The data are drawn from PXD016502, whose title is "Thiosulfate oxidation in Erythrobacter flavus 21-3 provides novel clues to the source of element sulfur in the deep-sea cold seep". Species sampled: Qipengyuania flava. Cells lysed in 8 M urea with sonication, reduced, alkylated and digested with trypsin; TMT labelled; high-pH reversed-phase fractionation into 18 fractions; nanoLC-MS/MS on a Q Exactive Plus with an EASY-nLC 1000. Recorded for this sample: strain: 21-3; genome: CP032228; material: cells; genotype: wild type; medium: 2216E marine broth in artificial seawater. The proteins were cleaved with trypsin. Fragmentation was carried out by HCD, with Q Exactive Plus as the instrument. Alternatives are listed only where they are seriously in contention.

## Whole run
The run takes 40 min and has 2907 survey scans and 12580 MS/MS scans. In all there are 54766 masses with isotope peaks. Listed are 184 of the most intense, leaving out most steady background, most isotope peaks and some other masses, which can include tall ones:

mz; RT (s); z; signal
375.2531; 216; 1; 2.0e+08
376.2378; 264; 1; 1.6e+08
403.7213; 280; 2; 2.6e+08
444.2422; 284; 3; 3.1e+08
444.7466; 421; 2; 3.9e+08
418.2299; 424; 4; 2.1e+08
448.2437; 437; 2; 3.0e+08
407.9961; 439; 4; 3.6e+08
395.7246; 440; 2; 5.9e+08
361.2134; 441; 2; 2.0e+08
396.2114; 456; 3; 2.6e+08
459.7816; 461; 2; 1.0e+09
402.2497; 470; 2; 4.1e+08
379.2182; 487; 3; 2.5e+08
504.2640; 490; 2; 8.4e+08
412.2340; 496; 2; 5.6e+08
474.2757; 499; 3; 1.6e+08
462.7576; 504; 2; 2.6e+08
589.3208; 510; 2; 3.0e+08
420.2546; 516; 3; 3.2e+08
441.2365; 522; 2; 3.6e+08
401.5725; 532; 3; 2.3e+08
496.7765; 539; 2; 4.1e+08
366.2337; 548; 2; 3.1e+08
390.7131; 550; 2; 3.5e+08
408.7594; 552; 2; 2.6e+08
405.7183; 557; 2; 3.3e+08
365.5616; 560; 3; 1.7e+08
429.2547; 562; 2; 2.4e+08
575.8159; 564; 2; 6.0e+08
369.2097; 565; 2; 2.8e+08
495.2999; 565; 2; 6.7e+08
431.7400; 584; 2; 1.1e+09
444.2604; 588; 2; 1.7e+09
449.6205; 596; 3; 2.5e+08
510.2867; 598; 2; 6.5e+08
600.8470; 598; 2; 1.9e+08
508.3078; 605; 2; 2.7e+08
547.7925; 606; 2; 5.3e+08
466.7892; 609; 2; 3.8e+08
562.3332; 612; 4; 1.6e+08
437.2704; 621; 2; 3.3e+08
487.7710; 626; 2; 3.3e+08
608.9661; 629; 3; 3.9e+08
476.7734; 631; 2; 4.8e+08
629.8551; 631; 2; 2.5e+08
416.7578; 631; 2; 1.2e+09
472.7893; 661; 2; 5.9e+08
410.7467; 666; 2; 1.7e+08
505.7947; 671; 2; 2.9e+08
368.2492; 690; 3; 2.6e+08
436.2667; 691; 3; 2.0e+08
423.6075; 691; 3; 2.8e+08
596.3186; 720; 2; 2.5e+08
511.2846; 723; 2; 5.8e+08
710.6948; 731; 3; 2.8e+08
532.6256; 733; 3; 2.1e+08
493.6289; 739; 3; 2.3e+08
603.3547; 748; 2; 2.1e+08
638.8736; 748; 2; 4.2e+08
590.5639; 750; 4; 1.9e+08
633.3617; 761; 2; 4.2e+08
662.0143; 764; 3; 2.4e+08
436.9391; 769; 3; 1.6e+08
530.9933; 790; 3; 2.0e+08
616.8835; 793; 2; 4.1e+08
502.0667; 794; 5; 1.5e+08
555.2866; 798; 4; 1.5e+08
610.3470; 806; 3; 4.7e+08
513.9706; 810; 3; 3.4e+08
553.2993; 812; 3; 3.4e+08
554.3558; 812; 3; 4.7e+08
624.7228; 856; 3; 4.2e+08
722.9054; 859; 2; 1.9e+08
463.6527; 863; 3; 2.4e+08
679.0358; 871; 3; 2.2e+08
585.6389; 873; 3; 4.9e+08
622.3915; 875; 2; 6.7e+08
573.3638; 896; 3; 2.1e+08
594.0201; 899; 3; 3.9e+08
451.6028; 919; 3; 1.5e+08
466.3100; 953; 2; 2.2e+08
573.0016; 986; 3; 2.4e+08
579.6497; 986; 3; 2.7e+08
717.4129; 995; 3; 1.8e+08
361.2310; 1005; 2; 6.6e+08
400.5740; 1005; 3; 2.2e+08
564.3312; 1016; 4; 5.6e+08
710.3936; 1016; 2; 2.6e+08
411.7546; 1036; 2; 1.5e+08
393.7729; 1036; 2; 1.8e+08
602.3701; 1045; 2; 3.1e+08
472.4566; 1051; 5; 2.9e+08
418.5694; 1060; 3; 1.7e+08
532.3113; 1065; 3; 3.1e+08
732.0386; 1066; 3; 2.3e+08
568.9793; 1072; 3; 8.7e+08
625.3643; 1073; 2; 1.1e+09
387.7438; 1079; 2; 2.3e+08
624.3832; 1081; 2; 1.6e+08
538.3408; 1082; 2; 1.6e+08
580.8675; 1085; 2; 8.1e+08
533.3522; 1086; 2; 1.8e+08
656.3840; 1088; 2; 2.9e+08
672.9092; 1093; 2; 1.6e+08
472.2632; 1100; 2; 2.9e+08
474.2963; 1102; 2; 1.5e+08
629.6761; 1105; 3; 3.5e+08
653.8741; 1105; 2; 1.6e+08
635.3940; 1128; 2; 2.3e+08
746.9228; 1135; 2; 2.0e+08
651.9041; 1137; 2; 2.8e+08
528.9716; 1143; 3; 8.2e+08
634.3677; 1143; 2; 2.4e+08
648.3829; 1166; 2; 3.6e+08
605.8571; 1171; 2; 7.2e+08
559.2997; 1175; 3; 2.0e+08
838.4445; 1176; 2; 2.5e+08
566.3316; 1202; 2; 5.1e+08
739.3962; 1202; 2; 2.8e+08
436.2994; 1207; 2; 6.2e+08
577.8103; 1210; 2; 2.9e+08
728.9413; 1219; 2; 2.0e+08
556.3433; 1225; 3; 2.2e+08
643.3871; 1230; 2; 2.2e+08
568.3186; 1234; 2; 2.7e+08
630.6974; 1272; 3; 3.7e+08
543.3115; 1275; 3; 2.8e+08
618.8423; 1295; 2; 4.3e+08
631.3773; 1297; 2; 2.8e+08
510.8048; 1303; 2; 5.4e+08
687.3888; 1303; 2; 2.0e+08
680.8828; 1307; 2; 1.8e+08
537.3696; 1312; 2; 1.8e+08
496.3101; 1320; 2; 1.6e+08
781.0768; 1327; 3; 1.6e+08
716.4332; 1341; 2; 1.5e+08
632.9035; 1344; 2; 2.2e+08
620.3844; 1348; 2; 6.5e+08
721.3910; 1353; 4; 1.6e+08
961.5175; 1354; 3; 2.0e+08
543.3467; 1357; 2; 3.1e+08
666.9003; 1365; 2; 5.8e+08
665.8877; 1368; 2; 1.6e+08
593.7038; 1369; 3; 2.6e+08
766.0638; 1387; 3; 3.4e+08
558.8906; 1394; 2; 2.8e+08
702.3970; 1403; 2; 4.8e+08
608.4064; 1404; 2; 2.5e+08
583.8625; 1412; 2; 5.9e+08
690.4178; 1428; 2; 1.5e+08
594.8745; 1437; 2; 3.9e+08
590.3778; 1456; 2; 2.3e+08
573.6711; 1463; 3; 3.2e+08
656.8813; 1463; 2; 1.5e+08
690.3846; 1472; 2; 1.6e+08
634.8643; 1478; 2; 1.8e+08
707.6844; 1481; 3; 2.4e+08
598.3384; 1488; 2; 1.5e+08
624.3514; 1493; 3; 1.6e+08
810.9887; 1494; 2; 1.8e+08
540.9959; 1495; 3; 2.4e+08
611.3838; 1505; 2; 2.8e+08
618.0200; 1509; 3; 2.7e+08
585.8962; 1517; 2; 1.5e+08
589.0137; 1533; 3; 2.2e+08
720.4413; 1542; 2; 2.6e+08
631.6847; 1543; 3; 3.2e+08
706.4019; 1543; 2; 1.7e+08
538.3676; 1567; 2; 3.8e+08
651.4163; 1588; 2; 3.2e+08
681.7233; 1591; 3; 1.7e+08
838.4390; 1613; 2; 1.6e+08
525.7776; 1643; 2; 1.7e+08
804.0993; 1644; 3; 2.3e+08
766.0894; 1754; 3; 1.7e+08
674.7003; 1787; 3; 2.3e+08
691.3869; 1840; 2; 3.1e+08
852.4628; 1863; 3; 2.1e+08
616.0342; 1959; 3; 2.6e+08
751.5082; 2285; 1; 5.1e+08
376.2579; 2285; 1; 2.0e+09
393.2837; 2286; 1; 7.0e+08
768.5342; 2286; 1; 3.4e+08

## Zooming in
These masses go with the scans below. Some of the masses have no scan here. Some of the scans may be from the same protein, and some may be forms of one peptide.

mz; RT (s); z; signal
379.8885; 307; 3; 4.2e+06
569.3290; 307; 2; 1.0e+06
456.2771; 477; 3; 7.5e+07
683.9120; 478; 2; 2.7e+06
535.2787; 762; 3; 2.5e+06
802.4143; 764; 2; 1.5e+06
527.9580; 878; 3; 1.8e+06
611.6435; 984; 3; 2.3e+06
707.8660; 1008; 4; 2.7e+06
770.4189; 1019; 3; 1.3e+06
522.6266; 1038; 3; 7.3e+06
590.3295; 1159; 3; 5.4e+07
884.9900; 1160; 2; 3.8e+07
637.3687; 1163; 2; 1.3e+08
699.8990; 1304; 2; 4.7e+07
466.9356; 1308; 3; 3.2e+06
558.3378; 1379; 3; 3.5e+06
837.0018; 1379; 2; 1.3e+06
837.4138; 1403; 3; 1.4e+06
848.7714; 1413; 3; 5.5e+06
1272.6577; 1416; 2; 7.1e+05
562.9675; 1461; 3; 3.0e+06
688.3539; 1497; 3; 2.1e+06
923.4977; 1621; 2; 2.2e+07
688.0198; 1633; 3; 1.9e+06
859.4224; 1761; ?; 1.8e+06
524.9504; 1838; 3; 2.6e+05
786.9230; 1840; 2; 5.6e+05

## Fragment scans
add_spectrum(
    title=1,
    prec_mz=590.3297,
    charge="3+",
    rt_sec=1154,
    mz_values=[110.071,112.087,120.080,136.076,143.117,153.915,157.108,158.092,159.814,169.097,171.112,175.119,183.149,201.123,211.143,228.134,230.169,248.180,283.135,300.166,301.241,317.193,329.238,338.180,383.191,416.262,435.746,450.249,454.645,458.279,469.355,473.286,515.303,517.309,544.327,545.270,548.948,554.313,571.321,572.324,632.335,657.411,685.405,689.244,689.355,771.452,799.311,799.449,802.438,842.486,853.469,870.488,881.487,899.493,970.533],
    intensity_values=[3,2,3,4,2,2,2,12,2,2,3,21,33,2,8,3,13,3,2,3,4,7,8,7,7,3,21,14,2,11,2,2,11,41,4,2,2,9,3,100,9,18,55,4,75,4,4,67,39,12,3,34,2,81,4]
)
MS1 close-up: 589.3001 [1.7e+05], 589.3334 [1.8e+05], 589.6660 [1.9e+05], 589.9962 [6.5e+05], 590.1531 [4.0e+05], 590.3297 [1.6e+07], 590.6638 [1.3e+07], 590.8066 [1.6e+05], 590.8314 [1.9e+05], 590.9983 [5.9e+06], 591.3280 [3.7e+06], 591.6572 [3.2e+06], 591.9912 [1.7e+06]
Rank 1: [TMT6plex]-VEGGINAPLGDTVAAR
Match confidence: 0.99
Annotation: 572.324: b4 | 899.493: y9 | 689.355: y7 | 799.449: b6 | 685.405: b5 | 517.309: y5 | 802.438: y8 | 870.488: b7 | 183.149: internal PL-CO | 175.119: y1 | 657.411: a5 | 450.249: y9^2 | 230.169: tag ion | 842.486: a7 | 158.092: y1-NH3 | 458.279: b2 | 515.303: b3 | 554.313: b4-H2O | 632.335: y6 | 329.238: b1 | 211.143: internal PL | 383.191: internal PLGD | 317.193: y3 | 970.533: y10 | 301.241: a1 | 544.327: a4 | 771.452: a6 | 171.112: internal GI | 228.134: internal IN | 416.262: y4 | 300.166: y3-NH3 | 881.487: y9-H2O | 112.087: imm. R-NH3 | 169.097: internal AP | 201.123: internal TV | 157.108: y1-H2O | 143.117: internal GI-CO

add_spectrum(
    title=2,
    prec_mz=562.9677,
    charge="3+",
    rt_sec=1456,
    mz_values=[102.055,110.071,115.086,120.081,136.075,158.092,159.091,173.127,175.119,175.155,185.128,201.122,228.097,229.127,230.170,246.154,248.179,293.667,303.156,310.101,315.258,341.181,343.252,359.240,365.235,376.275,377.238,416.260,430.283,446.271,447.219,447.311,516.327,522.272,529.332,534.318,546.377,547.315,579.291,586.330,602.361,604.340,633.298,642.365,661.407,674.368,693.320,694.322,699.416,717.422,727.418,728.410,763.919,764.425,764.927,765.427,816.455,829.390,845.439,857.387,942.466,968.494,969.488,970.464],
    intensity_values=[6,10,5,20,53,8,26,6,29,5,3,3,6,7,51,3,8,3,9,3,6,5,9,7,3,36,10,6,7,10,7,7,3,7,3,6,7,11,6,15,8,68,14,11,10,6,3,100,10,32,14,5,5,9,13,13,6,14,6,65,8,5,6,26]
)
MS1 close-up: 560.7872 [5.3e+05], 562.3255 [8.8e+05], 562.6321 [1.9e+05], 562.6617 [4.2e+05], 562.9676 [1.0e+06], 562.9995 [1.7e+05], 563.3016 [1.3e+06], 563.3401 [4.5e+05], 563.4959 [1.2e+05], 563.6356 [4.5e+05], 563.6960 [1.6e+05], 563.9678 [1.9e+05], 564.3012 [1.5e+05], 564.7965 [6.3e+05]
Rank 1: [TMT6plex]-YEGDYLLGTSIAR
Match confidence: 0.99
Annotation: 694.322: b4 | 604.340: y6 | 857.387: b5 | 136.075: imm. Y | 230.170: tag ion | 717.422: y7 | 175.119: y1 | 970.464: b6 | 586.330: y6-H2O | 829.390: a5 | 547.315: y5 | 699.416: y7-H2O | 446.271: y4 | 158.092: y1-NH3 | 229.127: y2-NH3 | 359.240: y3 | 522.272: b2 | 579.291: b3 | 173.127: internal SI-CO | 102.055: imm. E | 293.667: y6-H2O^2 | 185.128: internal IA | 201.122: internal SI | 246.154: y2 | 365.235: a1

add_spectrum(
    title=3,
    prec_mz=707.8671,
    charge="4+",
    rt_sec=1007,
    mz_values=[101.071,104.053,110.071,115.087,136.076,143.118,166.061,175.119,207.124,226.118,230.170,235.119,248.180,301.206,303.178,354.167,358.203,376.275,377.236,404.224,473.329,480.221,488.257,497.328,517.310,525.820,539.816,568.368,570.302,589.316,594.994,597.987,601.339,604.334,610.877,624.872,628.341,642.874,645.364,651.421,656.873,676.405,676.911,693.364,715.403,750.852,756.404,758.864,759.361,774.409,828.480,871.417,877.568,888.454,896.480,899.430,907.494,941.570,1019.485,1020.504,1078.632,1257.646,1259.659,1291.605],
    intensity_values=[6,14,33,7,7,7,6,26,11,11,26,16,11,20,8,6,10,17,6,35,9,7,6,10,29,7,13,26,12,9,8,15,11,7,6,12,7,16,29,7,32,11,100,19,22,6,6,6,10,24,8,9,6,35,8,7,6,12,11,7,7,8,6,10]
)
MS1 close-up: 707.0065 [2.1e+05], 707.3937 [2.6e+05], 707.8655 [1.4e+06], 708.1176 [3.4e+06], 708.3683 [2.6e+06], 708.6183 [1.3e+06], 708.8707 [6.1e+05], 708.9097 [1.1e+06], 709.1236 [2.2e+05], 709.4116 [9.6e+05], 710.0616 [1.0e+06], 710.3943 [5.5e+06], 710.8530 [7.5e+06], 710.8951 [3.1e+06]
Rank 1: [TMT6plex]-APVAM[Oxidation]ILHPHPQGGGTMNEQITQR
Match confidence: 0.99
Annotation: 404.224: y3 | 888.454: y7 | 110.071: imm. H | 656.873: b10^2 | 517.310: y4 | 645.364: y5 | 175.119: y1 | 230.170: tag ion | 568.368: b4 | 774.409: y6 | 715.403: b5 | 301.206: b1 | 235.119: internal HP | 104.053: imm. M | 539.816: b8^2 | 941.570: b7 | 570.302: b15^3 | 207.124: internal HP-CO | 226.118: internal PQ | 1019.485: y8 | 497.328: b3 | 1291.605: y12 | 759.361: y14^2 M+1 | 871.417: y7-NH3 | 303.178: y2 | 828.480: b6 | 896.480: b16-H2O^2 | 628.341: y5-NH3 | 1078.632: b8 | 756.404: y6-H2O | 101.071: imm. Q | 877.568: b7-CH4SO | 758.864: y14^2

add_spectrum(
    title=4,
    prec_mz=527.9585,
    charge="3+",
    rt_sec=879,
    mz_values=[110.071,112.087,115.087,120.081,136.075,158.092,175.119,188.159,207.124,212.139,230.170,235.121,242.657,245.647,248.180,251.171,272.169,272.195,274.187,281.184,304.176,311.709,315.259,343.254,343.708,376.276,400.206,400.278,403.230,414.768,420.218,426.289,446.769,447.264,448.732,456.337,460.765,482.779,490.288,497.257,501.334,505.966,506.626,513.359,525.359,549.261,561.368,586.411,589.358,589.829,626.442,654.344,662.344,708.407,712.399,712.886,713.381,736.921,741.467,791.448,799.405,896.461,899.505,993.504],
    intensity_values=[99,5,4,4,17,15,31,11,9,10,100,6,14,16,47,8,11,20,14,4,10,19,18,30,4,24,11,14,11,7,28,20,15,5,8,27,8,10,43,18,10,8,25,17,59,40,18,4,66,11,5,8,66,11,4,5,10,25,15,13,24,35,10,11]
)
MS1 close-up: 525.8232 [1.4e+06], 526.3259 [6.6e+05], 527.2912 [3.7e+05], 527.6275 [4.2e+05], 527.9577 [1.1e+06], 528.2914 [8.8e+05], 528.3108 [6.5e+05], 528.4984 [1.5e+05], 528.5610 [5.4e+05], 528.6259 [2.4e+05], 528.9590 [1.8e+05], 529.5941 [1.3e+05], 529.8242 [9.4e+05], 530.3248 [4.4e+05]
Rank 1: [TMT6plex]-IM[Oxidation]VPPHIESGTR
Match confidence: 0.99
Annotation: 230.170: tag ion | 110.071: imm. H | 589.358: b3 | 662.344: y6 | 525.359: b3-CH4SO | 490.288: b2 | 549.261: y5 | 896.461: y8 | 175.119: y1 | 343.254: b1 | 420.218: y4 | 506.626: precursor-CH4SO^3 | 799.405: y7 | 426.289: b2-CH4SO | 497.257: y9^2 | 315.259: a1 | 561.368: a3 | 158.092: y1-NH3 | 993.504: y9 | 400.206: y7^2 | 207.124: internal PH-CO | 460.765: b6^2 | 448.732: y8^2 | 235.121: internal PH | 112.087: imm. R-NH3

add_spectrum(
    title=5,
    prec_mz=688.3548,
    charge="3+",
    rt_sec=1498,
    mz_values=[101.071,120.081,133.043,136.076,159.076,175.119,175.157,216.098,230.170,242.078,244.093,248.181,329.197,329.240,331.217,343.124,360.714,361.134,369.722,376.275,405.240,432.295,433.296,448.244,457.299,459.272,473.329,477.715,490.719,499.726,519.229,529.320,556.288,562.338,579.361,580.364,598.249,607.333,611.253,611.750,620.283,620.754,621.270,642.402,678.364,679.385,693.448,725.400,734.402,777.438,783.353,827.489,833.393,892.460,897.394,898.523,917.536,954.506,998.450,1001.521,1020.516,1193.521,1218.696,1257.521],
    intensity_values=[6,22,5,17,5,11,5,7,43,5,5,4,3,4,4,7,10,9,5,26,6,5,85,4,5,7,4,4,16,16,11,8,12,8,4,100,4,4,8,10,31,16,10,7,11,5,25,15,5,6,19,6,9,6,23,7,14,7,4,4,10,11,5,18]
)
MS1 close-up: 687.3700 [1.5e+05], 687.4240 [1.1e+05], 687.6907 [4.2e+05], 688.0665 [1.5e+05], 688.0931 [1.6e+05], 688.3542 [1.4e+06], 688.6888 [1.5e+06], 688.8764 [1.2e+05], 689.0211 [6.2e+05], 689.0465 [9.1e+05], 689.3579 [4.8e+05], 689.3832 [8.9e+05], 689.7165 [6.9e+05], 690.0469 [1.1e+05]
Rank 1: [TMT6plex]-M[Oxidation]AGDYNTGSDLLFGK[TMT6plex]
Match confidence: 0.99
Annotation: 580.364: y3 | 433.296: y2 | 230.170: tag ion | 620.283: b4 | 376.275: y1 | 693.448: y4 | 897.394: b6 | 120.081: imm. F | 783.353: b5 | 1257.521: b10 | 136.076: imm. Y | 556.288: b4-CH4SO | 1193.521: b10-CH4SO | 833.393: b6-CH4SO | 361.134: internal TGSD | 216.098: internal NT | 159.076: internal TG | 244.093: internal AGD | 998.450: b7 | 448.244: b2

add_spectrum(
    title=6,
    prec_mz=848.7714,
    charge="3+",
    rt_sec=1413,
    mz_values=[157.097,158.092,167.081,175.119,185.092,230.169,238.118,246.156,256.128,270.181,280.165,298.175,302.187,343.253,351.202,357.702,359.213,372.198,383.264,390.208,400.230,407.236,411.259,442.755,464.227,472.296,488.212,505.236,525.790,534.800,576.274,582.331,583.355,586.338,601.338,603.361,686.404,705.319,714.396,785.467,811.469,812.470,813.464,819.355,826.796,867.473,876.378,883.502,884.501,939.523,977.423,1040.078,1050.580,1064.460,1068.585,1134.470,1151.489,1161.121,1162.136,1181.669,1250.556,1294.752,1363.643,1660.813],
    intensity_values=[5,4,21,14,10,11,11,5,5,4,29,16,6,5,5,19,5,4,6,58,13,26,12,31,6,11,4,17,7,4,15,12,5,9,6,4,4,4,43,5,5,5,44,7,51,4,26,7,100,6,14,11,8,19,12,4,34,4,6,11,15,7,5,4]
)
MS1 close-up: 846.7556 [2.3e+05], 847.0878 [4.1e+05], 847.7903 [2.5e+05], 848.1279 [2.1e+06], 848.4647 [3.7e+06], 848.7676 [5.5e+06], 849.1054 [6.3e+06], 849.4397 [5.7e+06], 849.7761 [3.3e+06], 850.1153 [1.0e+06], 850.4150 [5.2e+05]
Rank 1: [TMT6plex]-ELNQVAPSLLVSSTGNEAN[Deamidated]GSAR
Match confidence: 0.99
Annotation: 884.501: b6 | 390.208: y4 | 813.464: b5 | 714.396: b4 | 1151.489: y12 | 280.165: internal PSL-H2O | 876.378: y9 | 167.081: internal PS-H2O | 1064.460: y11 | 505.236: y5 | 298.175: internal PSL | 1250.556: y13 | 576.274: y6 | 977.423: y10 | 175.119: y1 | 1068.585: b8 | 411.259: internal PSLL | 230.169: tag ion | 1181.669: b9 | 472.296: b2 | 238.118: internal APS-H2O | 185.092: internal PS | 586.338: b3 | 1050.580: b8-H2O | 819.355: y8 | 1294.752: b10 | 157.097: internal PS-CO | 785.467: a5 | 1363.643: y14 | 359.213: b1 | 256.128: internal APS | 246.156: y2 | 488.212: y5-NH3 | 1134.470: y12-NH3 | 372.198: y4-H2O | 705.319: y7 | 1660.813: y17 | 158.092: y1-NH3 | 686.404: a4 | 867.473: b6-NH3

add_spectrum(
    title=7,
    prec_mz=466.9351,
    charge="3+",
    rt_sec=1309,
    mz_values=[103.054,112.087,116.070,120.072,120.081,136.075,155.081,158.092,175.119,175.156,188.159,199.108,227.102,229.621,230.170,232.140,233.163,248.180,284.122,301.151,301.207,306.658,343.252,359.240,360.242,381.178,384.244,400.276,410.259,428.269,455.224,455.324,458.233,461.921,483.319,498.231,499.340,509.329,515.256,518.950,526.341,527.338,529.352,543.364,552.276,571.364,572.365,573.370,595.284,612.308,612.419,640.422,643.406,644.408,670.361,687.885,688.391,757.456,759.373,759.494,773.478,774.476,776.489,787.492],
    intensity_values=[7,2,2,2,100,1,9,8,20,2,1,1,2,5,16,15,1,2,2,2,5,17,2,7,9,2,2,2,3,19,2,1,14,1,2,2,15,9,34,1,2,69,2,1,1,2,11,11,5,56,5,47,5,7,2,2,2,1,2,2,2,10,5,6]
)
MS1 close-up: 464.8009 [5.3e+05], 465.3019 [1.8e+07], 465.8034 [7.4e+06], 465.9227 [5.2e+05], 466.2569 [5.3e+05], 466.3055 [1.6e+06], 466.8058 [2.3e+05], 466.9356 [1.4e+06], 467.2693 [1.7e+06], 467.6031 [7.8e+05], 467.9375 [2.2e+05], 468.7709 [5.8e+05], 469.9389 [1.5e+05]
Rank 1: [TMT6plex]-PTVIFPGPEGR
Match confidence: 0.99
Annotation: 120.081: imm. F | 527.338: b3 | 612.308: y6 | 640.422: b4 | 515.256: y5 | 175.119: y1 | 428.269: b2 | 306.658: y6^2 | 230.170: tag ion | 499.340: a3 | 232.140: y2 | 458.233: y4 | 509.329: b3-H2O | 155.081: internal PG | 158.092: y1-NH3 | 787.492: b5 | 595.284: y6-NH3 | 229.621: y4^2 | 410.259: b2-H2O | 498.231: y5-NH3 | 227.102: internal PE | 759.494: a5 | 112.087: imm. R-NH3 | 400.276: a2 | 759.373: y7 | 284.122: internal GPE | 381.178: internal PGPE | 199.108: internal PE-CO

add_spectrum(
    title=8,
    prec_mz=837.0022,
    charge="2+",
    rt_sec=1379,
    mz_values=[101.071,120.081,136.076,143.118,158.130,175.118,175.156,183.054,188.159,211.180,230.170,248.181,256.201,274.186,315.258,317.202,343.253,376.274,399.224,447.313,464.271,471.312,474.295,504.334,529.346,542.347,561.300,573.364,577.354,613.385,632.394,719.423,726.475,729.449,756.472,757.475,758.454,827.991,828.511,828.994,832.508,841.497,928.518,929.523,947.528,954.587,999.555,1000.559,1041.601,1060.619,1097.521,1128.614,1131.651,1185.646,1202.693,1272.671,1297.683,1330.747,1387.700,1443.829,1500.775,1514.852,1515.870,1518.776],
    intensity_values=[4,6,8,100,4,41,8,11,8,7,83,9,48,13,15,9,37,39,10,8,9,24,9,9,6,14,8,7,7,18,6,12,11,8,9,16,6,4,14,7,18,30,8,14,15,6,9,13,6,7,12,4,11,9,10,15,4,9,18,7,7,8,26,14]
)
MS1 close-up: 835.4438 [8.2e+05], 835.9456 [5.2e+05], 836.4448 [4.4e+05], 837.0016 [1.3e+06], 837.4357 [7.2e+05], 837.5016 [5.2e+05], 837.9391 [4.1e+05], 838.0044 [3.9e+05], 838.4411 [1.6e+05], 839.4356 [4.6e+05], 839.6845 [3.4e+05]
Rank 1: [TMT6plex]-LQAAIDLSQQK[TMT6plex]
Match confidence: 0.99
Annotation: 230.170: tag ion | 376.274: y1 | 343.253: b1 | 841.497: b6 | 471.312: b2 | 832.508: y5 | 613.385: b4 | 947.528: y6 | 315.258: a1 | 929.523: y6-H2O | 542.347: b3 | 719.423: y4 | 726.475: b5 | 1131.651: y8 | 1202.693: y9 | 504.334: y2 | 1330.747: y10 | 1060.619: y7 | 632.394: y3 | 1041.601: b8 | 954.587: b7 | 101.071: imm. Q | 827.991: precursor-H2O^2

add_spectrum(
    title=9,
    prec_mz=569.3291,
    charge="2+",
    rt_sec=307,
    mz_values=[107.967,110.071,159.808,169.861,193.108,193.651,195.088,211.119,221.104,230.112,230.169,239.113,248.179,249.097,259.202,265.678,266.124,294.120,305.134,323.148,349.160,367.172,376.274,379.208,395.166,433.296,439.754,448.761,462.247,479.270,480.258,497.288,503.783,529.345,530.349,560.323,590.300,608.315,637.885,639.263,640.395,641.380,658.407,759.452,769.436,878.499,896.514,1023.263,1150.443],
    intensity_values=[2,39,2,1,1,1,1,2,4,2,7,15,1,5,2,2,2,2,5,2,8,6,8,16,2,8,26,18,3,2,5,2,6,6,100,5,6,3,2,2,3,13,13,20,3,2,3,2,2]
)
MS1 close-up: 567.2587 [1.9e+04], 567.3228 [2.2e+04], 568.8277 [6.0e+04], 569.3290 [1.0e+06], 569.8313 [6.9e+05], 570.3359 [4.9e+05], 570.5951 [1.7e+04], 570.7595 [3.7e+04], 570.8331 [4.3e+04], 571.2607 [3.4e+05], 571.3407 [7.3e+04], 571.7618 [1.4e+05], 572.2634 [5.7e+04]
Rank 1: IQHTQPGK[TMT6plex]
Match confidence: 0.99
Annotation: 530.349: y3 | 110.071: imm. H | 439.754: y6-H2O^2 | 759.452: y5 | 448.761: y6^2 | 379.208: b3 | 239.113: internal HT | 641.380: y4-NH3 | 658.407: y4 | 349.160: internal QHT-H2O | 376.274: y1 | 433.296: y2 | 230.169: tag ion | 367.172: internal QHT | 503.783: y7-H2O^2 | 590.300: b5-H2O | 560.323: precursor-H2O^2 | 480.258: b4 | 221.104: internal HT-H2O | 640.395: y4-H2O | 462.247: b4-H2O | 608.315: b5 | 896.514: y6 | 211.119: internal HT-CO | 266.124: internal QH | 230.112: internal TQ | 878.499: y6-H2O

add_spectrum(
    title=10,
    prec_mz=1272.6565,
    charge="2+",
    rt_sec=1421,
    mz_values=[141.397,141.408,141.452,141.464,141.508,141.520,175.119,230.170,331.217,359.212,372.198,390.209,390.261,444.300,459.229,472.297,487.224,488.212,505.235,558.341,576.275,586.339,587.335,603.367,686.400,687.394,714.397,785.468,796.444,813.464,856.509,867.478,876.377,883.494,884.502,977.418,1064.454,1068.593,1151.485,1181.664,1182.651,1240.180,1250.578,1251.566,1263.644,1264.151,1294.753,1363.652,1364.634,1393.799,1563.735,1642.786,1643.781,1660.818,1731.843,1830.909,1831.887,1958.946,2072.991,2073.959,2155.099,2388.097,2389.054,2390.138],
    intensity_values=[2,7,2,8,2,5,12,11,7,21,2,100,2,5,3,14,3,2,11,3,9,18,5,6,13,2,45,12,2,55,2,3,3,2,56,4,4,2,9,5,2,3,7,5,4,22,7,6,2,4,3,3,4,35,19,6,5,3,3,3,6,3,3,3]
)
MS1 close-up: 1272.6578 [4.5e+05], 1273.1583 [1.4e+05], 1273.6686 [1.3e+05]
Same neutral mass as scan 6, in a different charge state and at about the same time. Shared peaks include scan 6's y5, y6, y9, y10, y11, y12, y14 and y17.
Rank 1: [TMT6plex]-ELNQVAPSLLVSSTGNEAN[Deamidated]GSAR
Match confidence: 0.99
Annotation: 390.209: y4 | 884.502: b6 | 813.464: b5 | 714.397: b4 | 1660.818: y17 | 1264.151: precursor-NH3^2 | 359.212: b1 | 1731.843: y18 | 586.339: b3 | 472.297: b2 | 686.400: a4 | 175.119: y1 | 785.468: a5 | 505.235: y5 | 230.170: tag ion | 576.275: y6 | 1151.485: y12 | 331.217: a1 | 1294.753: b10 | 1363.652: y14 | 2155.099: b19 | 1830.909: y19 | 444.300: a2 | 1181.664: b9 | 1263.644: precursor-H2O^2 | 1393.799: b11 | 1064.454: y11 | 1643.781: y17-NH3 | 977.418: y10 | 1958.946: y20 | 1563.735: y16 | 2072.991: y21 | 558.341: a3 | 487.224: y5-H2O | 876.377: y9 | 867.478: b6-NH3 | 1642.786: y17-H2O | 1068.593: b8 | 488.212: y5-NH3 | 796.444: b5-NH3 | 856.509: a6 | 372.198: y4-H2O

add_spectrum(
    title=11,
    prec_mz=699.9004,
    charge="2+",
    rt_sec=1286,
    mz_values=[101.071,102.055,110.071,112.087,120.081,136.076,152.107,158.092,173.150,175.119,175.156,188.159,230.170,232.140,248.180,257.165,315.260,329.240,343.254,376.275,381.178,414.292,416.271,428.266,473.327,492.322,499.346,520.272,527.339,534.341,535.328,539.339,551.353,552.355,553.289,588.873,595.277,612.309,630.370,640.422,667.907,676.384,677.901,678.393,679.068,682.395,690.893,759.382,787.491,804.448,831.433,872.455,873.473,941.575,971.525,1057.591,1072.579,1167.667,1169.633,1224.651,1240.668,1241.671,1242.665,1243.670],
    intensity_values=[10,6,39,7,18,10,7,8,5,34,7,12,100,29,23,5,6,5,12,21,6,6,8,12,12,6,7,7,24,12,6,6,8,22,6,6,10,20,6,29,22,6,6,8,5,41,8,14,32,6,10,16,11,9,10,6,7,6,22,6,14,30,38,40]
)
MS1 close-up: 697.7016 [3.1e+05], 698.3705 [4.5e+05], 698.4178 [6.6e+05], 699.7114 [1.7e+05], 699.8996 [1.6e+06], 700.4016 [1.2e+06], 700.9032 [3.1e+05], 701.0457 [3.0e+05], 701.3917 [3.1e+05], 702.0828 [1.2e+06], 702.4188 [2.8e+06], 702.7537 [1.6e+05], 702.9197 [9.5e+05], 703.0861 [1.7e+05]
Same neutral mass as scan 7, at another charge and at about the same time. Recurring here: scan 7's b2, b3, b4, b5, y1, y2, y6 and y7.
Rank 1: [TMT6plex]-PTVIFPGPEGR
Match confidence: 0.99
Annotation: 230.170: tag ion | 175.119: y1 | 787.491: b5 | 640.422: b4 | 232.140: y2 | 527.339: b3 | 612.309: y6 | 120.081: imm. F | 872.455: y8 | 759.382: y7 | 428.266: b2 | 971.525: y9 | 595.277: y6-NH3 | 941.575: b7 | 690.893: precursor-H2O^2 | 158.092: y1-NH3 | 112.087: imm. R-NH3 | 1072.579: y10 | 499.346: a3 | 381.178: internal PGPE | 102.055: imm. E | 1167.667: b9

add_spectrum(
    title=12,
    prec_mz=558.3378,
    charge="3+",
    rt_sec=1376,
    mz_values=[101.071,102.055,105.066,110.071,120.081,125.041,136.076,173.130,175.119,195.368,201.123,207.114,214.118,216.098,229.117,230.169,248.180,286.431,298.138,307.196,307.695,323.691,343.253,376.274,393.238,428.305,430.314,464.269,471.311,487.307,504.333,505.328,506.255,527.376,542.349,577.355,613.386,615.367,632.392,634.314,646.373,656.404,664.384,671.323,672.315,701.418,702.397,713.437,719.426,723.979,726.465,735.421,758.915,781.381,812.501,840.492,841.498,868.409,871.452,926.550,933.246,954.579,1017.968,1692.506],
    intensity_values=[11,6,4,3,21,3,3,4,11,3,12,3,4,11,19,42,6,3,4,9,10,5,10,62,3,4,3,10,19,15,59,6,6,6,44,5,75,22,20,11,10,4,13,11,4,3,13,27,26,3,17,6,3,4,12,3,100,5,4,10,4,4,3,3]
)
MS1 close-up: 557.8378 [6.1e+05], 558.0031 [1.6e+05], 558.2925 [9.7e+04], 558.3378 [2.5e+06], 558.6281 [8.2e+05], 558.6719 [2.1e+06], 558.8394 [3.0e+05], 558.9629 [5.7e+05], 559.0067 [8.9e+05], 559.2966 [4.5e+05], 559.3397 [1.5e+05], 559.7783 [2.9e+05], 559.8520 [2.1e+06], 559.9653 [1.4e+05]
Same neutral mass as scan 8, in a different charge state and at about the same time. Recurring here: scan 8's b4, b5, b6, b7, y1, y2, y3 and y4.
Rank 1: [TMT6plex]-LQAAIDLSQQK[TMT6plex]
Match confidence: 0.99
Annotation: 841.498: b6 | 613.386: b4 | 376.274: y1 | 504.333: y2 | 542.349: b3 | 230.169: tag ion | 719.426: y4 | 615.367: y3-NH3 | 632.392: y3 | 471.311: b2 | 229.117: internal ID | 726.465: b5 | 487.307: y2-NH3 | 702.397: y4-NH3 | 201.123: internal LS | 216.098: internal SQ | 101.071: imm. Q | 343.253: b1 | 173.130: internal LS-CO | 954.579: b7 | 701.418: y4-H2O

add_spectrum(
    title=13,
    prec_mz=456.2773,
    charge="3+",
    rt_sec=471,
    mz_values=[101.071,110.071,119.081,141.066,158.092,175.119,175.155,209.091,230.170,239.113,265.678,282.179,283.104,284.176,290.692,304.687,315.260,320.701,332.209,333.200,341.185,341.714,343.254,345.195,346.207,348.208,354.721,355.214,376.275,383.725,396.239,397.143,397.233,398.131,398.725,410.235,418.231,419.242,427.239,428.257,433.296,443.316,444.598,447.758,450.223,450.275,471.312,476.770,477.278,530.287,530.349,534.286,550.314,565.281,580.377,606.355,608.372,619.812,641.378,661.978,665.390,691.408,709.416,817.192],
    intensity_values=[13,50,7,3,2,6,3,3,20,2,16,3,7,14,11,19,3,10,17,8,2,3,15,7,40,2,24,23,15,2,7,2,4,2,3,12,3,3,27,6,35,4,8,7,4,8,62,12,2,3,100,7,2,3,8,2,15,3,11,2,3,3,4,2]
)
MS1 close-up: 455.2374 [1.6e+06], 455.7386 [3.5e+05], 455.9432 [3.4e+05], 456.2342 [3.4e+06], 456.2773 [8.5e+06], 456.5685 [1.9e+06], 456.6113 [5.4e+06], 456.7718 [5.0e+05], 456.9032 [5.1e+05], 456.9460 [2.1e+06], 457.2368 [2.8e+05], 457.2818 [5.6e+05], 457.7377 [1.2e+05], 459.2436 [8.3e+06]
Relative to scan 9, this peptide measures about 229.17 Da heavier. The peaks in common include that scan's y1, y2 and y3. Moved by the same mass: that scan's b3 to 608.372, b4 to 709.416.
Rank 1: [TMT6plex]-IQHTQPGK[TMT6plex]
Match confidence: 0.99
Annotation: 530.349: y3 | 471.312: b2 | 110.071: imm. H | 346.207: b4-H2O^2 | 433.296: y2 | 355.214: b4^2 | 230.170: tag ion | 304.687: b3^2 | 265.678: y3^2 | 343.254: b1 | 608.372: b3 | 376.275: y1 | 101.071: imm. Q | 410.235: b5-H2O^2 | 641.378: y4-NH3 | 580.377: a3 | 450.275: precursor-H2O^3 | 443.316: a2 | 709.416: b4 | 691.408: b4-H2O | 419.242: b5^2 | 315.260: a1 | 239.113: internal HT

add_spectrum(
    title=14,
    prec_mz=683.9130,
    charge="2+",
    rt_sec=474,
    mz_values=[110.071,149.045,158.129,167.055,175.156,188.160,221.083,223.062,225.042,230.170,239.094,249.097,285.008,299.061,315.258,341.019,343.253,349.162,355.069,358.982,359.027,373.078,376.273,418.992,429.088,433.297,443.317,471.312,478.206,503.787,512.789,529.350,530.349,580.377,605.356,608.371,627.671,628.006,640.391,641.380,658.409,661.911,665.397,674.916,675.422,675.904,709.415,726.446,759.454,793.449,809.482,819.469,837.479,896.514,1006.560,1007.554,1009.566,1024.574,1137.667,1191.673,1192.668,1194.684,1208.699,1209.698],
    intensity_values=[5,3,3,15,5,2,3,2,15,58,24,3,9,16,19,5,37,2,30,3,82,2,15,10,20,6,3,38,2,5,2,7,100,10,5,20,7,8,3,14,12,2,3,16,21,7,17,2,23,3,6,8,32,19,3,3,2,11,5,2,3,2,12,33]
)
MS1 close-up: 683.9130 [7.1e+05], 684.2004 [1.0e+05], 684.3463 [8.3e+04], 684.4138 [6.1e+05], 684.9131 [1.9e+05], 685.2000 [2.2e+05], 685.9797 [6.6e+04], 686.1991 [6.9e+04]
The same neutral mass as scan 13, in a different charge state and at about the same time. The peaks in common include scan 13's b1, b2, b3, b4, y1, y2 and y3.
Rank 1: [TMT6plex]-IQHTQPGK[TMT6plex]
Match confidence: 0.99
Annotation: 530.349: y3 | 230.170: tag ion | 471.312: b2 | 343.253: b1 | 837.479: b5 | 759.454: y5 | 608.371: b3 | 315.258: a1 | 896.514: y6 | 709.415: b4 | 376.273: y1 | 641.380: y4-NH3 | 658.409: y4 | 1024.574: y7 | 580.377: a3 | 819.469: b5-H2O | 809.482: a5 | 433.297: y2 | 503.787: y7-H2O^2 | 110.071: imm. H | 1007.554: y7-NH3 | 443.317: a2 | 1006.560: y7-H2O | 512.789: y7^2

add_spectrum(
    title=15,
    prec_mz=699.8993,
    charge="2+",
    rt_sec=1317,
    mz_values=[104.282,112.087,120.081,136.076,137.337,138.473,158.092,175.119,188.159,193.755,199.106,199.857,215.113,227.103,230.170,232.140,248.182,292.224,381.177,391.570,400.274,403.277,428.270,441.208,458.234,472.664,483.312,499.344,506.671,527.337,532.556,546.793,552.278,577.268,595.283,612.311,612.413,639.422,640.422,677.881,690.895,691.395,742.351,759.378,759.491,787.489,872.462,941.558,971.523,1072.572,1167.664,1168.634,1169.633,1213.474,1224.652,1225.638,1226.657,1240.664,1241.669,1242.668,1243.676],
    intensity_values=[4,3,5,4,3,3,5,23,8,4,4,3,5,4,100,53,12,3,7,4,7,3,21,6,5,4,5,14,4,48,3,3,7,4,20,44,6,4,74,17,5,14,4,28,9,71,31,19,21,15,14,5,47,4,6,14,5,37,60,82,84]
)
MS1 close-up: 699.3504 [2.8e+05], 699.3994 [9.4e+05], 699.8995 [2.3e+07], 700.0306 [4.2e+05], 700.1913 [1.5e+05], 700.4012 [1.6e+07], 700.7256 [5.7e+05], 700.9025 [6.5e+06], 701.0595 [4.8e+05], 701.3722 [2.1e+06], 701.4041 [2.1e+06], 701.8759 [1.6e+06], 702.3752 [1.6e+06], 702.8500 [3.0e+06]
The same neutral mass as scan 7, at another charge and at about the same time. The peaks in common include that scan's b3, b4, b5, y1, y2, y4, y6 and y7.
Rank 1: [TMT6plex]-PTVIFPGPEGR
Match confidence: 0.99
Annotation: 230.170: tag ion | 640.422: b4 | 787.489: b5 | 232.140: y2 | 527.337: b3 | 612.311: y6 | 872.462: y8 | 759.378: y7 | 175.119: y1 | 428.270: b2 | 971.523: y9 | 595.283: y6-NH3 | 941.558: b7 | 1072.572: y10 | 499.344: a3 | 1167.664: b9 | 759.491: a5 | 400.274: a2 | 381.177: internal PGPE | 441.208: y4-NH3 | 120.081: imm. F | 458.234: y4 | 215.113: y2-NH3 | 690.895: precursor-H2O^2 | 158.092: y1-NH3 | 227.103: internal PE | 199.106: internal PE-CO | 742.351: y7-NH3 | 112.087: imm. R-NH3

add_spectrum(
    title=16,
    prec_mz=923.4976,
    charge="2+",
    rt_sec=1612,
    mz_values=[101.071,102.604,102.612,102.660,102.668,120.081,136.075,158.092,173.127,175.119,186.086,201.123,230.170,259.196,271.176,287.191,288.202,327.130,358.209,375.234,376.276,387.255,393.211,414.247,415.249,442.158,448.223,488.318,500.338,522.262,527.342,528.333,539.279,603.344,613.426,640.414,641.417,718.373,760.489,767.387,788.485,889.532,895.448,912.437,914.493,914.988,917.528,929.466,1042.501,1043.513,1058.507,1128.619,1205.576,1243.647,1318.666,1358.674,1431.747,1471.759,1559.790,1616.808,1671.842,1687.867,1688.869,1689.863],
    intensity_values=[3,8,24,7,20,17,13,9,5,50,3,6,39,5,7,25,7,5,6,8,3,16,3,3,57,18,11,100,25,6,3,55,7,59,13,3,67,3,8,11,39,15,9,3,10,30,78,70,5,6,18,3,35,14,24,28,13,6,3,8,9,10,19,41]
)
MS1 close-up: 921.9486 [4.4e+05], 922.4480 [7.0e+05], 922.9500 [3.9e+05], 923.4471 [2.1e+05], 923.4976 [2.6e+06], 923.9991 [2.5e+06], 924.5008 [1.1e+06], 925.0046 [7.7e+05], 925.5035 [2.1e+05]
Rank 1: [TMT6plex]-GQLLFEPNDDLSIR
Match confidence: 0.99
Annotation: 488.318: y4 | 917.528: b6 | 929.466: y8 | 641.417: b4 | 603.344: y5 | 415.249: b2 | 528.333: b3 | 175.119: y1 | 230.170: tag ion | 788.485: b5 | 1205.576: y10 | 914.988: precursor-NH3^2 | 1358.674: b10 | 500.338: a3 | 287.191: b1 | 1318.666: y11 | 1058.507: y9 | 442.158: internal PNDD | 120.081: imm. F | 387.255: a2 | 889.532: a6 | 1243.647: b9 | 1431.747: y12 | 613.426: a4 | 914.493: precursor-H2O^2 | 158.092: y1-NH3 | 375.234: y3 | 760.489: a5 | 271.176: y2-NH3 | 288.202: y2 | 358.209: y3-NH3 | 1471.759: b11 | 201.123: internal LS | 327.130: internal PND | 259.196: a1 | 173.127: internal LS-CO | 1559.790: y13 | 1128.619: b8 | 718.373: y6 | 101.071: imm. Q | 912.437: y8-NH3

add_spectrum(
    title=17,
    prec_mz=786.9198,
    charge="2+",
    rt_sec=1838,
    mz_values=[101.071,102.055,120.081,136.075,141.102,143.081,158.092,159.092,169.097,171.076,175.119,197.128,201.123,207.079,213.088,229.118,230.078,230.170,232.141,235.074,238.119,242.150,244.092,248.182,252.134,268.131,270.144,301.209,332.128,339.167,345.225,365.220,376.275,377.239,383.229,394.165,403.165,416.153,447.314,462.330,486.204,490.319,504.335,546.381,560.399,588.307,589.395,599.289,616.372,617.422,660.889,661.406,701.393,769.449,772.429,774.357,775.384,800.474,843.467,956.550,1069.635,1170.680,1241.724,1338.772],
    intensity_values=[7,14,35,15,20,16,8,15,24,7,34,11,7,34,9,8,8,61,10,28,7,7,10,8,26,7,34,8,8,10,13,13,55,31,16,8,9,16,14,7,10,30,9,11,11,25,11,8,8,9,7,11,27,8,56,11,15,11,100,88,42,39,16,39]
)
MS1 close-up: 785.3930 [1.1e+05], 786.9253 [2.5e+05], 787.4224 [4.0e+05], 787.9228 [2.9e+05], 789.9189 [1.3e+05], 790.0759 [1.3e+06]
Rank 1: M[Oxidation]SPATLLAALNELGR
Match confidence: 0.99
Annotation: 843.467: y8 | 956.550: y9 | 772.429: y7 | 1069.635: y10 | 1170.680: y11 | 1338.772: y13 | 175.119: y1 | 207.079: a2 | 270.144: internal PAT | 235.074: b2 | 701.393: y6 | 252.134: internal PAT-H2O | 588.307: y5 | 169.097: internal PA | 141.102: internal PA-CO | 383.229: internal PATL | 1241.724: y12 | 143.081: internal AA | 102.055: imm. E | 345.225: y3 | 244.092: internal NE | 339.167: b4-CH4SO | 232.141: y2 | 486.204: b5-H2O | 403.165: b4 | 599.289: b6-H2O | 158.092: y1-NH3 | 332.128: b3 | 660.889: y13-H2O^2 | 171.076: b2-CH4SO | 268.131: b3-CH4SO

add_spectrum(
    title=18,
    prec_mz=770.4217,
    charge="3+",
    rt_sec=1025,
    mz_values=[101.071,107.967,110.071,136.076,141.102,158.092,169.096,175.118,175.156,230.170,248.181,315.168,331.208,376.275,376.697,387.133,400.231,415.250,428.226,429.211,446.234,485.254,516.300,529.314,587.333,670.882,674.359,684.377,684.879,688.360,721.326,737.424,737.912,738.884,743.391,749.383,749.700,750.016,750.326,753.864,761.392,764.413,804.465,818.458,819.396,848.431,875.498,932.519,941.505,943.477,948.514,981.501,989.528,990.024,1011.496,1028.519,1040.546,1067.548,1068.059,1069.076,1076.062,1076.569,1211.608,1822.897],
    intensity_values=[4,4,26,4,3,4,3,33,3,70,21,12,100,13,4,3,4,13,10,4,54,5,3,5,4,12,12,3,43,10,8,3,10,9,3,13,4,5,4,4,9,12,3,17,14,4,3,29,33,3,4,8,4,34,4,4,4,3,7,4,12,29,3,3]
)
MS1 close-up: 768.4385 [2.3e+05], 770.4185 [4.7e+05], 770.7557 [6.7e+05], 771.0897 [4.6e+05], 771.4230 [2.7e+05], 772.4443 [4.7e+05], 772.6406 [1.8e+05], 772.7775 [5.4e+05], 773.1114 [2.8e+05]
Rank 1: [TMT6plex]-GQTASSSYK[TMT6plex]PAVLDN[Deamidated]GVR
Match confidence: 0.98
Annotation: 331.208: y3 | 230.170: tag ion | 446.234: y4 | 684.879: b9^2 | 990.024: b15^2 | 175.118: y1 | 941.505: y9 | 932.519: b14^2 | 818.458: b12^2 | 415.250: b2 | 764.413: precursor-H2O^3 | 674.359: b5 | 428.226: y4-H2O | 761.392: b6 | 981.501: b15-NH3^2 | 1068.059: b17^2 | 136.076: imm. Y | 158.092: y1-NH3 | 587.333: b4 | 848.431: b7 | 1011.496: b8 | 429.211: y4-NH3 | 101.071: imm. Q | 743.391: b6-H2O | 141.102: internal PA-CO | 169.096: internal PA | 516.300: b3

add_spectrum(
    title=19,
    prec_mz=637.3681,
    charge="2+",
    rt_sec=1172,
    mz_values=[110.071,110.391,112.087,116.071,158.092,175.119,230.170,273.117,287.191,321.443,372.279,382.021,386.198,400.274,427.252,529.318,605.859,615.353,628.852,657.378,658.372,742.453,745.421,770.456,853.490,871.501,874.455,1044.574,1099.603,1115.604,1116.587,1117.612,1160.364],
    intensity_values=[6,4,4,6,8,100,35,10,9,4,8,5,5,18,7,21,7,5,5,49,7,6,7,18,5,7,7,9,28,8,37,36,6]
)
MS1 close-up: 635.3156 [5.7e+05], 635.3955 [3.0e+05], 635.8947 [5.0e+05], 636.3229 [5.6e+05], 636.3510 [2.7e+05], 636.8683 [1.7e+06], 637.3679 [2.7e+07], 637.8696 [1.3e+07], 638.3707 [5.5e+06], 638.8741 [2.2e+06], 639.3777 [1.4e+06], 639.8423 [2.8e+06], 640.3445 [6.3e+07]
Rank 1: [TMT6plex]-GIEQITLDR
Match confidence: 0.99
Annotation: 175.119: y1 | 657.378: b4 | 230.170: tag ion | 1099.603: b8 | 529.318: b3 | 770.456: b5 | 400.274: b2 | 273.117: y2-NH3 | 287.191: b1 | 372.279: a2 | 158.092: y1-NH3 | 871.501: b6 | 874.455: y7 | 745.421: y6 | 628.852: precursor-NH3^2 | 386.198: y3-NH3 | 853.490: b6-H2O | 112.087: imm. R-NH3

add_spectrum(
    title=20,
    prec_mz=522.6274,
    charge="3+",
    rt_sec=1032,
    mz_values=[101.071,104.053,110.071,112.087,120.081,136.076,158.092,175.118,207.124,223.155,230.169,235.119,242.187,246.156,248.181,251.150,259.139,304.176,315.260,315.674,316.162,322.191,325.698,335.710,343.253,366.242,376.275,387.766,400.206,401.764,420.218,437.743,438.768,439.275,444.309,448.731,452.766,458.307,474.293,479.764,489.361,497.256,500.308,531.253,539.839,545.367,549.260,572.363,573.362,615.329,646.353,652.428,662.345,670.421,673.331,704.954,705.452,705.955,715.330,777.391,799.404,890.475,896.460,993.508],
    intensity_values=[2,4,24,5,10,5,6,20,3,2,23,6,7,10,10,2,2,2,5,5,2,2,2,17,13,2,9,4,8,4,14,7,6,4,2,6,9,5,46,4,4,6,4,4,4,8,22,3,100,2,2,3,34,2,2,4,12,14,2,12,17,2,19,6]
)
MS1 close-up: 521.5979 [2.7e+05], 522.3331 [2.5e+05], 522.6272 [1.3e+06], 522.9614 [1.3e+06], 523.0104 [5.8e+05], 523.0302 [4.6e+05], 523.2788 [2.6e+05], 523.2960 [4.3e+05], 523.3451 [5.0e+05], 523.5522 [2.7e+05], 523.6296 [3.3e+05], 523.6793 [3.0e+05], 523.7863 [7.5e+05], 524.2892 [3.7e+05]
Compared with scan 4, the neutral mass is about 15.99 Da lighter. Recurring here: scan 4's y5, y6, y7, y7^2, y8, y8^2, y9 and y9^2. Shifted by that mass, divided by the ion's charge: that scan's b2 to 474.293, b3 to 573.362, b6^2 to 452.766.
Rank 1: [TMT6plex]-IMVPPHIESGTR
Match confidence: 0.99
Annotation: 573.362: b3 | 474.293: b2 | 662.345: y6 | 110.071: imm. H | 230.169: tag ion | 549.260: y5 | 175.118: y1 | 896.460: y8 | 799.404: y7 | 420.218: y4 | 343.253: b1 | 452.766: b6^2 | 545.367: a3 | 400.206: y7^2 | 497.256: y9^2 | 448.731: y8^2 | 993.508: y9 | 235.119: internal PH | 158.092: y1-NH3 | 112.087: imm. R-NH3 | 315.260: a1 | 500.308: b7-H2O^2 | 104.053: imm. M | 531.253: y5-H2O | 207.124: internal PH-CO | 223.155: internal HI-CO | 316.162: y3-NH3 | 259.139: y2-NH3 | 251.150: internal HI

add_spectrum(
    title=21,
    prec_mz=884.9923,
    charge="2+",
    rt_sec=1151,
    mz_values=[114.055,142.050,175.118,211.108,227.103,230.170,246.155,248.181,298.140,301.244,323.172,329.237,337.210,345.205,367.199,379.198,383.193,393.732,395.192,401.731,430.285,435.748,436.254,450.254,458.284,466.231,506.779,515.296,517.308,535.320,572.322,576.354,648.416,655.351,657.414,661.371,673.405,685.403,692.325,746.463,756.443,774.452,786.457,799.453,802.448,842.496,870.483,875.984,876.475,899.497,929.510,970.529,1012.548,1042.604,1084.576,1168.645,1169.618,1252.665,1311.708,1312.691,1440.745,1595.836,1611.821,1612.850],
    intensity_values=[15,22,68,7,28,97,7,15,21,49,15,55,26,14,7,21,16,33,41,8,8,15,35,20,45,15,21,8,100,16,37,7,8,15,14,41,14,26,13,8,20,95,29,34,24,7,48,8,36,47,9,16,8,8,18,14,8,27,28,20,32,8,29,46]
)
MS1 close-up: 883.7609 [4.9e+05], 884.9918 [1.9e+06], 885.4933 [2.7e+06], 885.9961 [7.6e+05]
The same neutral mass as scan 1, at another charge and at about the same time. Shared peaks include scan 1's b6, b7, y1, y5, y8, y9, y9^2 and y10.
Rank 1: [TMT6plex]-VEGGINAPLGDTVAAR
Match confidence: 0.99
Annotation: 517.308: y5 | 230.170: tag ion | 175.118: y1 | 329.237: b1 | 301.244: a1 | 870.483: b7 | 899.497: y9 | 458.284: b2 | 572.322: b4 | 876.475: precursor-NH3^2 | 799.453: b6 | 1440.745: y15 | 1311.708: y14 | 1252.665: b11 | 685.403: b5 | 802.448: y8 | 450.254: y9^2 | 1084.576: y11 | 970.529: y10 | 383.193: internal PLGD | 657.414: a5 | 875.984: precursor-H2O^2 | 430.285: a2 | 515.296: b3 | 401.731: y8^2 | 842.496: a7 | 246.155: y2

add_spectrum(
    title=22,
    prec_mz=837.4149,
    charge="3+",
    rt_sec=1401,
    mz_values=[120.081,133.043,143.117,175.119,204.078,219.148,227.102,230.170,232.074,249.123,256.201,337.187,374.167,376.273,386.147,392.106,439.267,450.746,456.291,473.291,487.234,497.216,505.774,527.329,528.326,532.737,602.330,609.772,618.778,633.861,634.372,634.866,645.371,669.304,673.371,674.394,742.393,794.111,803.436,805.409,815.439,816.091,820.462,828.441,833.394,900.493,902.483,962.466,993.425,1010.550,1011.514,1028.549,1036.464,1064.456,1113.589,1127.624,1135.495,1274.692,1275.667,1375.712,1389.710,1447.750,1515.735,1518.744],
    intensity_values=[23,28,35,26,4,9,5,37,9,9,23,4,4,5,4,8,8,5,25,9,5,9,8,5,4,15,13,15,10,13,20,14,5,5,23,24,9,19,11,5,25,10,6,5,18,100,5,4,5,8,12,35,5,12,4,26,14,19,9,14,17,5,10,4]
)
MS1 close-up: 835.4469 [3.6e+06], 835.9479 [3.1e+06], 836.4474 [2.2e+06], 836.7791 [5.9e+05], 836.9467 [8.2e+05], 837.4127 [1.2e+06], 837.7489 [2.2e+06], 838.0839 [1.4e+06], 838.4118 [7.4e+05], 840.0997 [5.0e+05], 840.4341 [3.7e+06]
Rank 1: K[TMT6plex]DEAC[Carbamidomethyl]C[Carbamidomethyl]AATFVQPEFAPLAR
Match confidence: 0.98
Annotation: 900.493: y8 | 230.170: tag ion | 1028.549: y9 | 133.043: imm. C(cam) | 175.119: y1 | 1127.624: y10 | 456.291: y4 | 674.394: y6 | 673.371: b4 | 120.081: imm. F | 1274.692: y11 | 833.394: b5 | 532.737: b7^2 | 609.772: b9-H2O^2 | 1135.495: b8 | 1375.712: y12 | 602.330: b3 | 1064.456: b7 | 1011.514: y9-NH3 | 803.436: y7 | 618.778: b9^2 | 249.123: internal TF | 232.074: internal AC[Carbamidomethyl] | 473.291: b2 | 497.216: b6^2 | 392.106: internal AC[Carbamidomethyl]C[Carbamidomethyl] | 439.267: y4-NH3 | 505.774: y9-H2O^2 | 1010.550: y9-H2O | 227.102: internal PE | 993.425: b6 | 1036.464: a7 | 645.371: a4 | 527.329: y5 | 450.746: y8^2 | 374.167: internal PEF | 337.187: b4^2 | 204.078: internal AC[Carbamidomethyl]-CO

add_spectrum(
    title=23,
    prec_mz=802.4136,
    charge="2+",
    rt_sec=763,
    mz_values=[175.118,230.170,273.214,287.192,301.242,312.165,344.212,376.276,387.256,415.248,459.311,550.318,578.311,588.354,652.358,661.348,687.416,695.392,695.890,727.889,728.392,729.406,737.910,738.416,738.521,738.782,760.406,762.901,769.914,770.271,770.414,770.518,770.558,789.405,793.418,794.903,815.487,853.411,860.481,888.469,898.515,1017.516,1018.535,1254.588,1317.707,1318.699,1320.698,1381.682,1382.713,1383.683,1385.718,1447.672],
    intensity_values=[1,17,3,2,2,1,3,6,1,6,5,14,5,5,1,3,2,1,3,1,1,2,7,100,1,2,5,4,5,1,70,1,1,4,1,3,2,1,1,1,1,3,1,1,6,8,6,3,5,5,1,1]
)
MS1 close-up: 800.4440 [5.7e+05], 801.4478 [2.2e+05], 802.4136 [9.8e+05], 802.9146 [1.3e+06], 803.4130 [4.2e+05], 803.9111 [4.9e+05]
Rank 1: [TMT6plex]-GGAYM[Oxidation]QVEM[Oxidation]K[TMT6plex]
Match confidence: 0.90
Annotation: 770.414: precursor-CH4SO^2 | 230.170: tag ion | 550.318: a4 | 376.276: y1 | 415.248: b3 | 578.311: b4 | 588.354: y3-CH4SO | 459.311: y2-CH4SO | 789.405: b6-CH4SO | 661.348: b5-CH4SO | 1017.516: b8-CH4SO | 344.212: b2 | 287.192: b1 | 815.487: y5-CH4SO | 793.418: precursor-H2O^2 | 387.256: a3 | 652.358: y3 | 853.411: b6

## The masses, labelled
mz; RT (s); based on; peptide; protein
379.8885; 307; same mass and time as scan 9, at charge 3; IQHTQPGK[TMT6plex]; efp
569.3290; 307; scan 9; IQHTQPGK[TMT6plex]; efp
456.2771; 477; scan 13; [TMT6plex]-IQHTQPGK[TMT6plex]; efp
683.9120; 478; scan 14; [TMT6plex]-IQHTQPGK[TMT6plex]; efp
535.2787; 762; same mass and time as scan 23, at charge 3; [TMT6plex]-GGAYM[Oxidation]QVEM[Oxidation]K[TMT6plex]; efp
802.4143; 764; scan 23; [TMT6plex]-GGAYM[Oxidation]QVEM[Oxidation]K[TMT6plex]; efp
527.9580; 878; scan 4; [TMT6plex]-IM[Oxidation]VPPHIESGTR; efp
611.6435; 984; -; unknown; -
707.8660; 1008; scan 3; [TMT6plex]-APVAM[Oxidation]ILHPHPQGGGTMNEQITQR; Alpha/beta fold hydrolase (A0A222EW65)
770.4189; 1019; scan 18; [TMT6plex]-GQTASSSYK[TMT6plex]PAVLDN[Deamidated]GVR; efp
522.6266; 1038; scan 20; [TMT6plex]-IMVPPHIESGTR; efp
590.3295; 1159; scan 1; [TMT6plex]-VEGGINAPLGDTVAAR; TonB-dependent receptor (A0A222ERQ0)
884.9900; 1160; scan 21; [TMT6plex]-VEGGINAPLGDTVAAR; TonB-dependent receptor (A0A222ERQ0)
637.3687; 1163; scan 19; [TMT6plex]-GIEQITLDR; argG
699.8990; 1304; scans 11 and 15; [TMT6plex]-PTVIFPGPEGR; Alpha/beta fold hydrolase (A0A222EW65)
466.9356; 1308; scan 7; [TMT6plex]-PTVIFPGPEGR; Alpha/beta fold hydrolase (A0A222EW65)
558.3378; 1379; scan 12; [TMT6plex]-LQAAIDLSQQK[TMT6plex]; argG
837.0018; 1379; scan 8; [TMT6plex]-LQAAIDLSQQK[TMT6plex]; argG
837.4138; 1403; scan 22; K[TMT6plex]DEAC[Carbamidomethyl]C[Carbamidomethyl]AATFVQPEFAPLAR; TonB-dependent receptor (A0A222ERQ0)
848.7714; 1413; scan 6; [TMT6plex]-ELNQVAPSLLVSSTGNEAN[Deamidated]GSAR; TonB-dependent receptor (A0A222ERQ0)
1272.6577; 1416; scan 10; [TMT6plex]-ELNQVAPSLLVSSTGNEAN[Deamidated]GSAR; TonB-dependent receptor (A0A222ERQ0)
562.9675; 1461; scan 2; [TMT6plex]-YEGDYLLGTSIAR; argG
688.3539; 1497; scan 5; [TMT6plex]-M[Oxidation]AGDYNTGSDLLFGK[TMT6plex]; TonB-dependent receptor (A0A222ERQ0)
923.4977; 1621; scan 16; [TMT6plex]-GQLLFEPNDDLSIR; TonB-dependent receptor (A0A222ERQ0)
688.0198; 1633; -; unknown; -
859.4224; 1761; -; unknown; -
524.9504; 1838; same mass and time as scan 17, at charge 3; M[Oxidation]SPATLLAALNELGR; argG
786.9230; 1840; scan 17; M[Oxidation]SPATLLAALNELGR; argG

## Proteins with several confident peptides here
- Scans 1, 5, 6, 10, 16, 21 and 22: 5 peptides of TonB-dependent receptor (D0Y83_00785, A0A222ERQ0, Qipengyuania flava). These scans cover residues 86-108, 197-212, 243-256, 264-283 and 827-841 of its 910 residues.
- Scans 2, 8, 12, 17 and 19: 4 peptides of Argininosuccinate synthase (argG, A0A5P6NDI9, Qipengyuania flava). These scans cover residues 86-98, 241-255, 292-300 and 330-340 of its 404 residues.
- Scans 3, 7, 11 and 15: 2 peptides of Alpha/beta fold hydrolase (D0Y83_07465, A0A222EW65, Qipengyuania flava). These scans cover residues 2-12 and 25-48 of its 218 residues.
- Scans 4, 9, 13, 14, 18, 20 and 23: 4 peptides of Elongation factor P (efp, A0A222EWC6, Qipengyuania flava). These scans cover residues 26-43 and 143-172 of its 187 residues.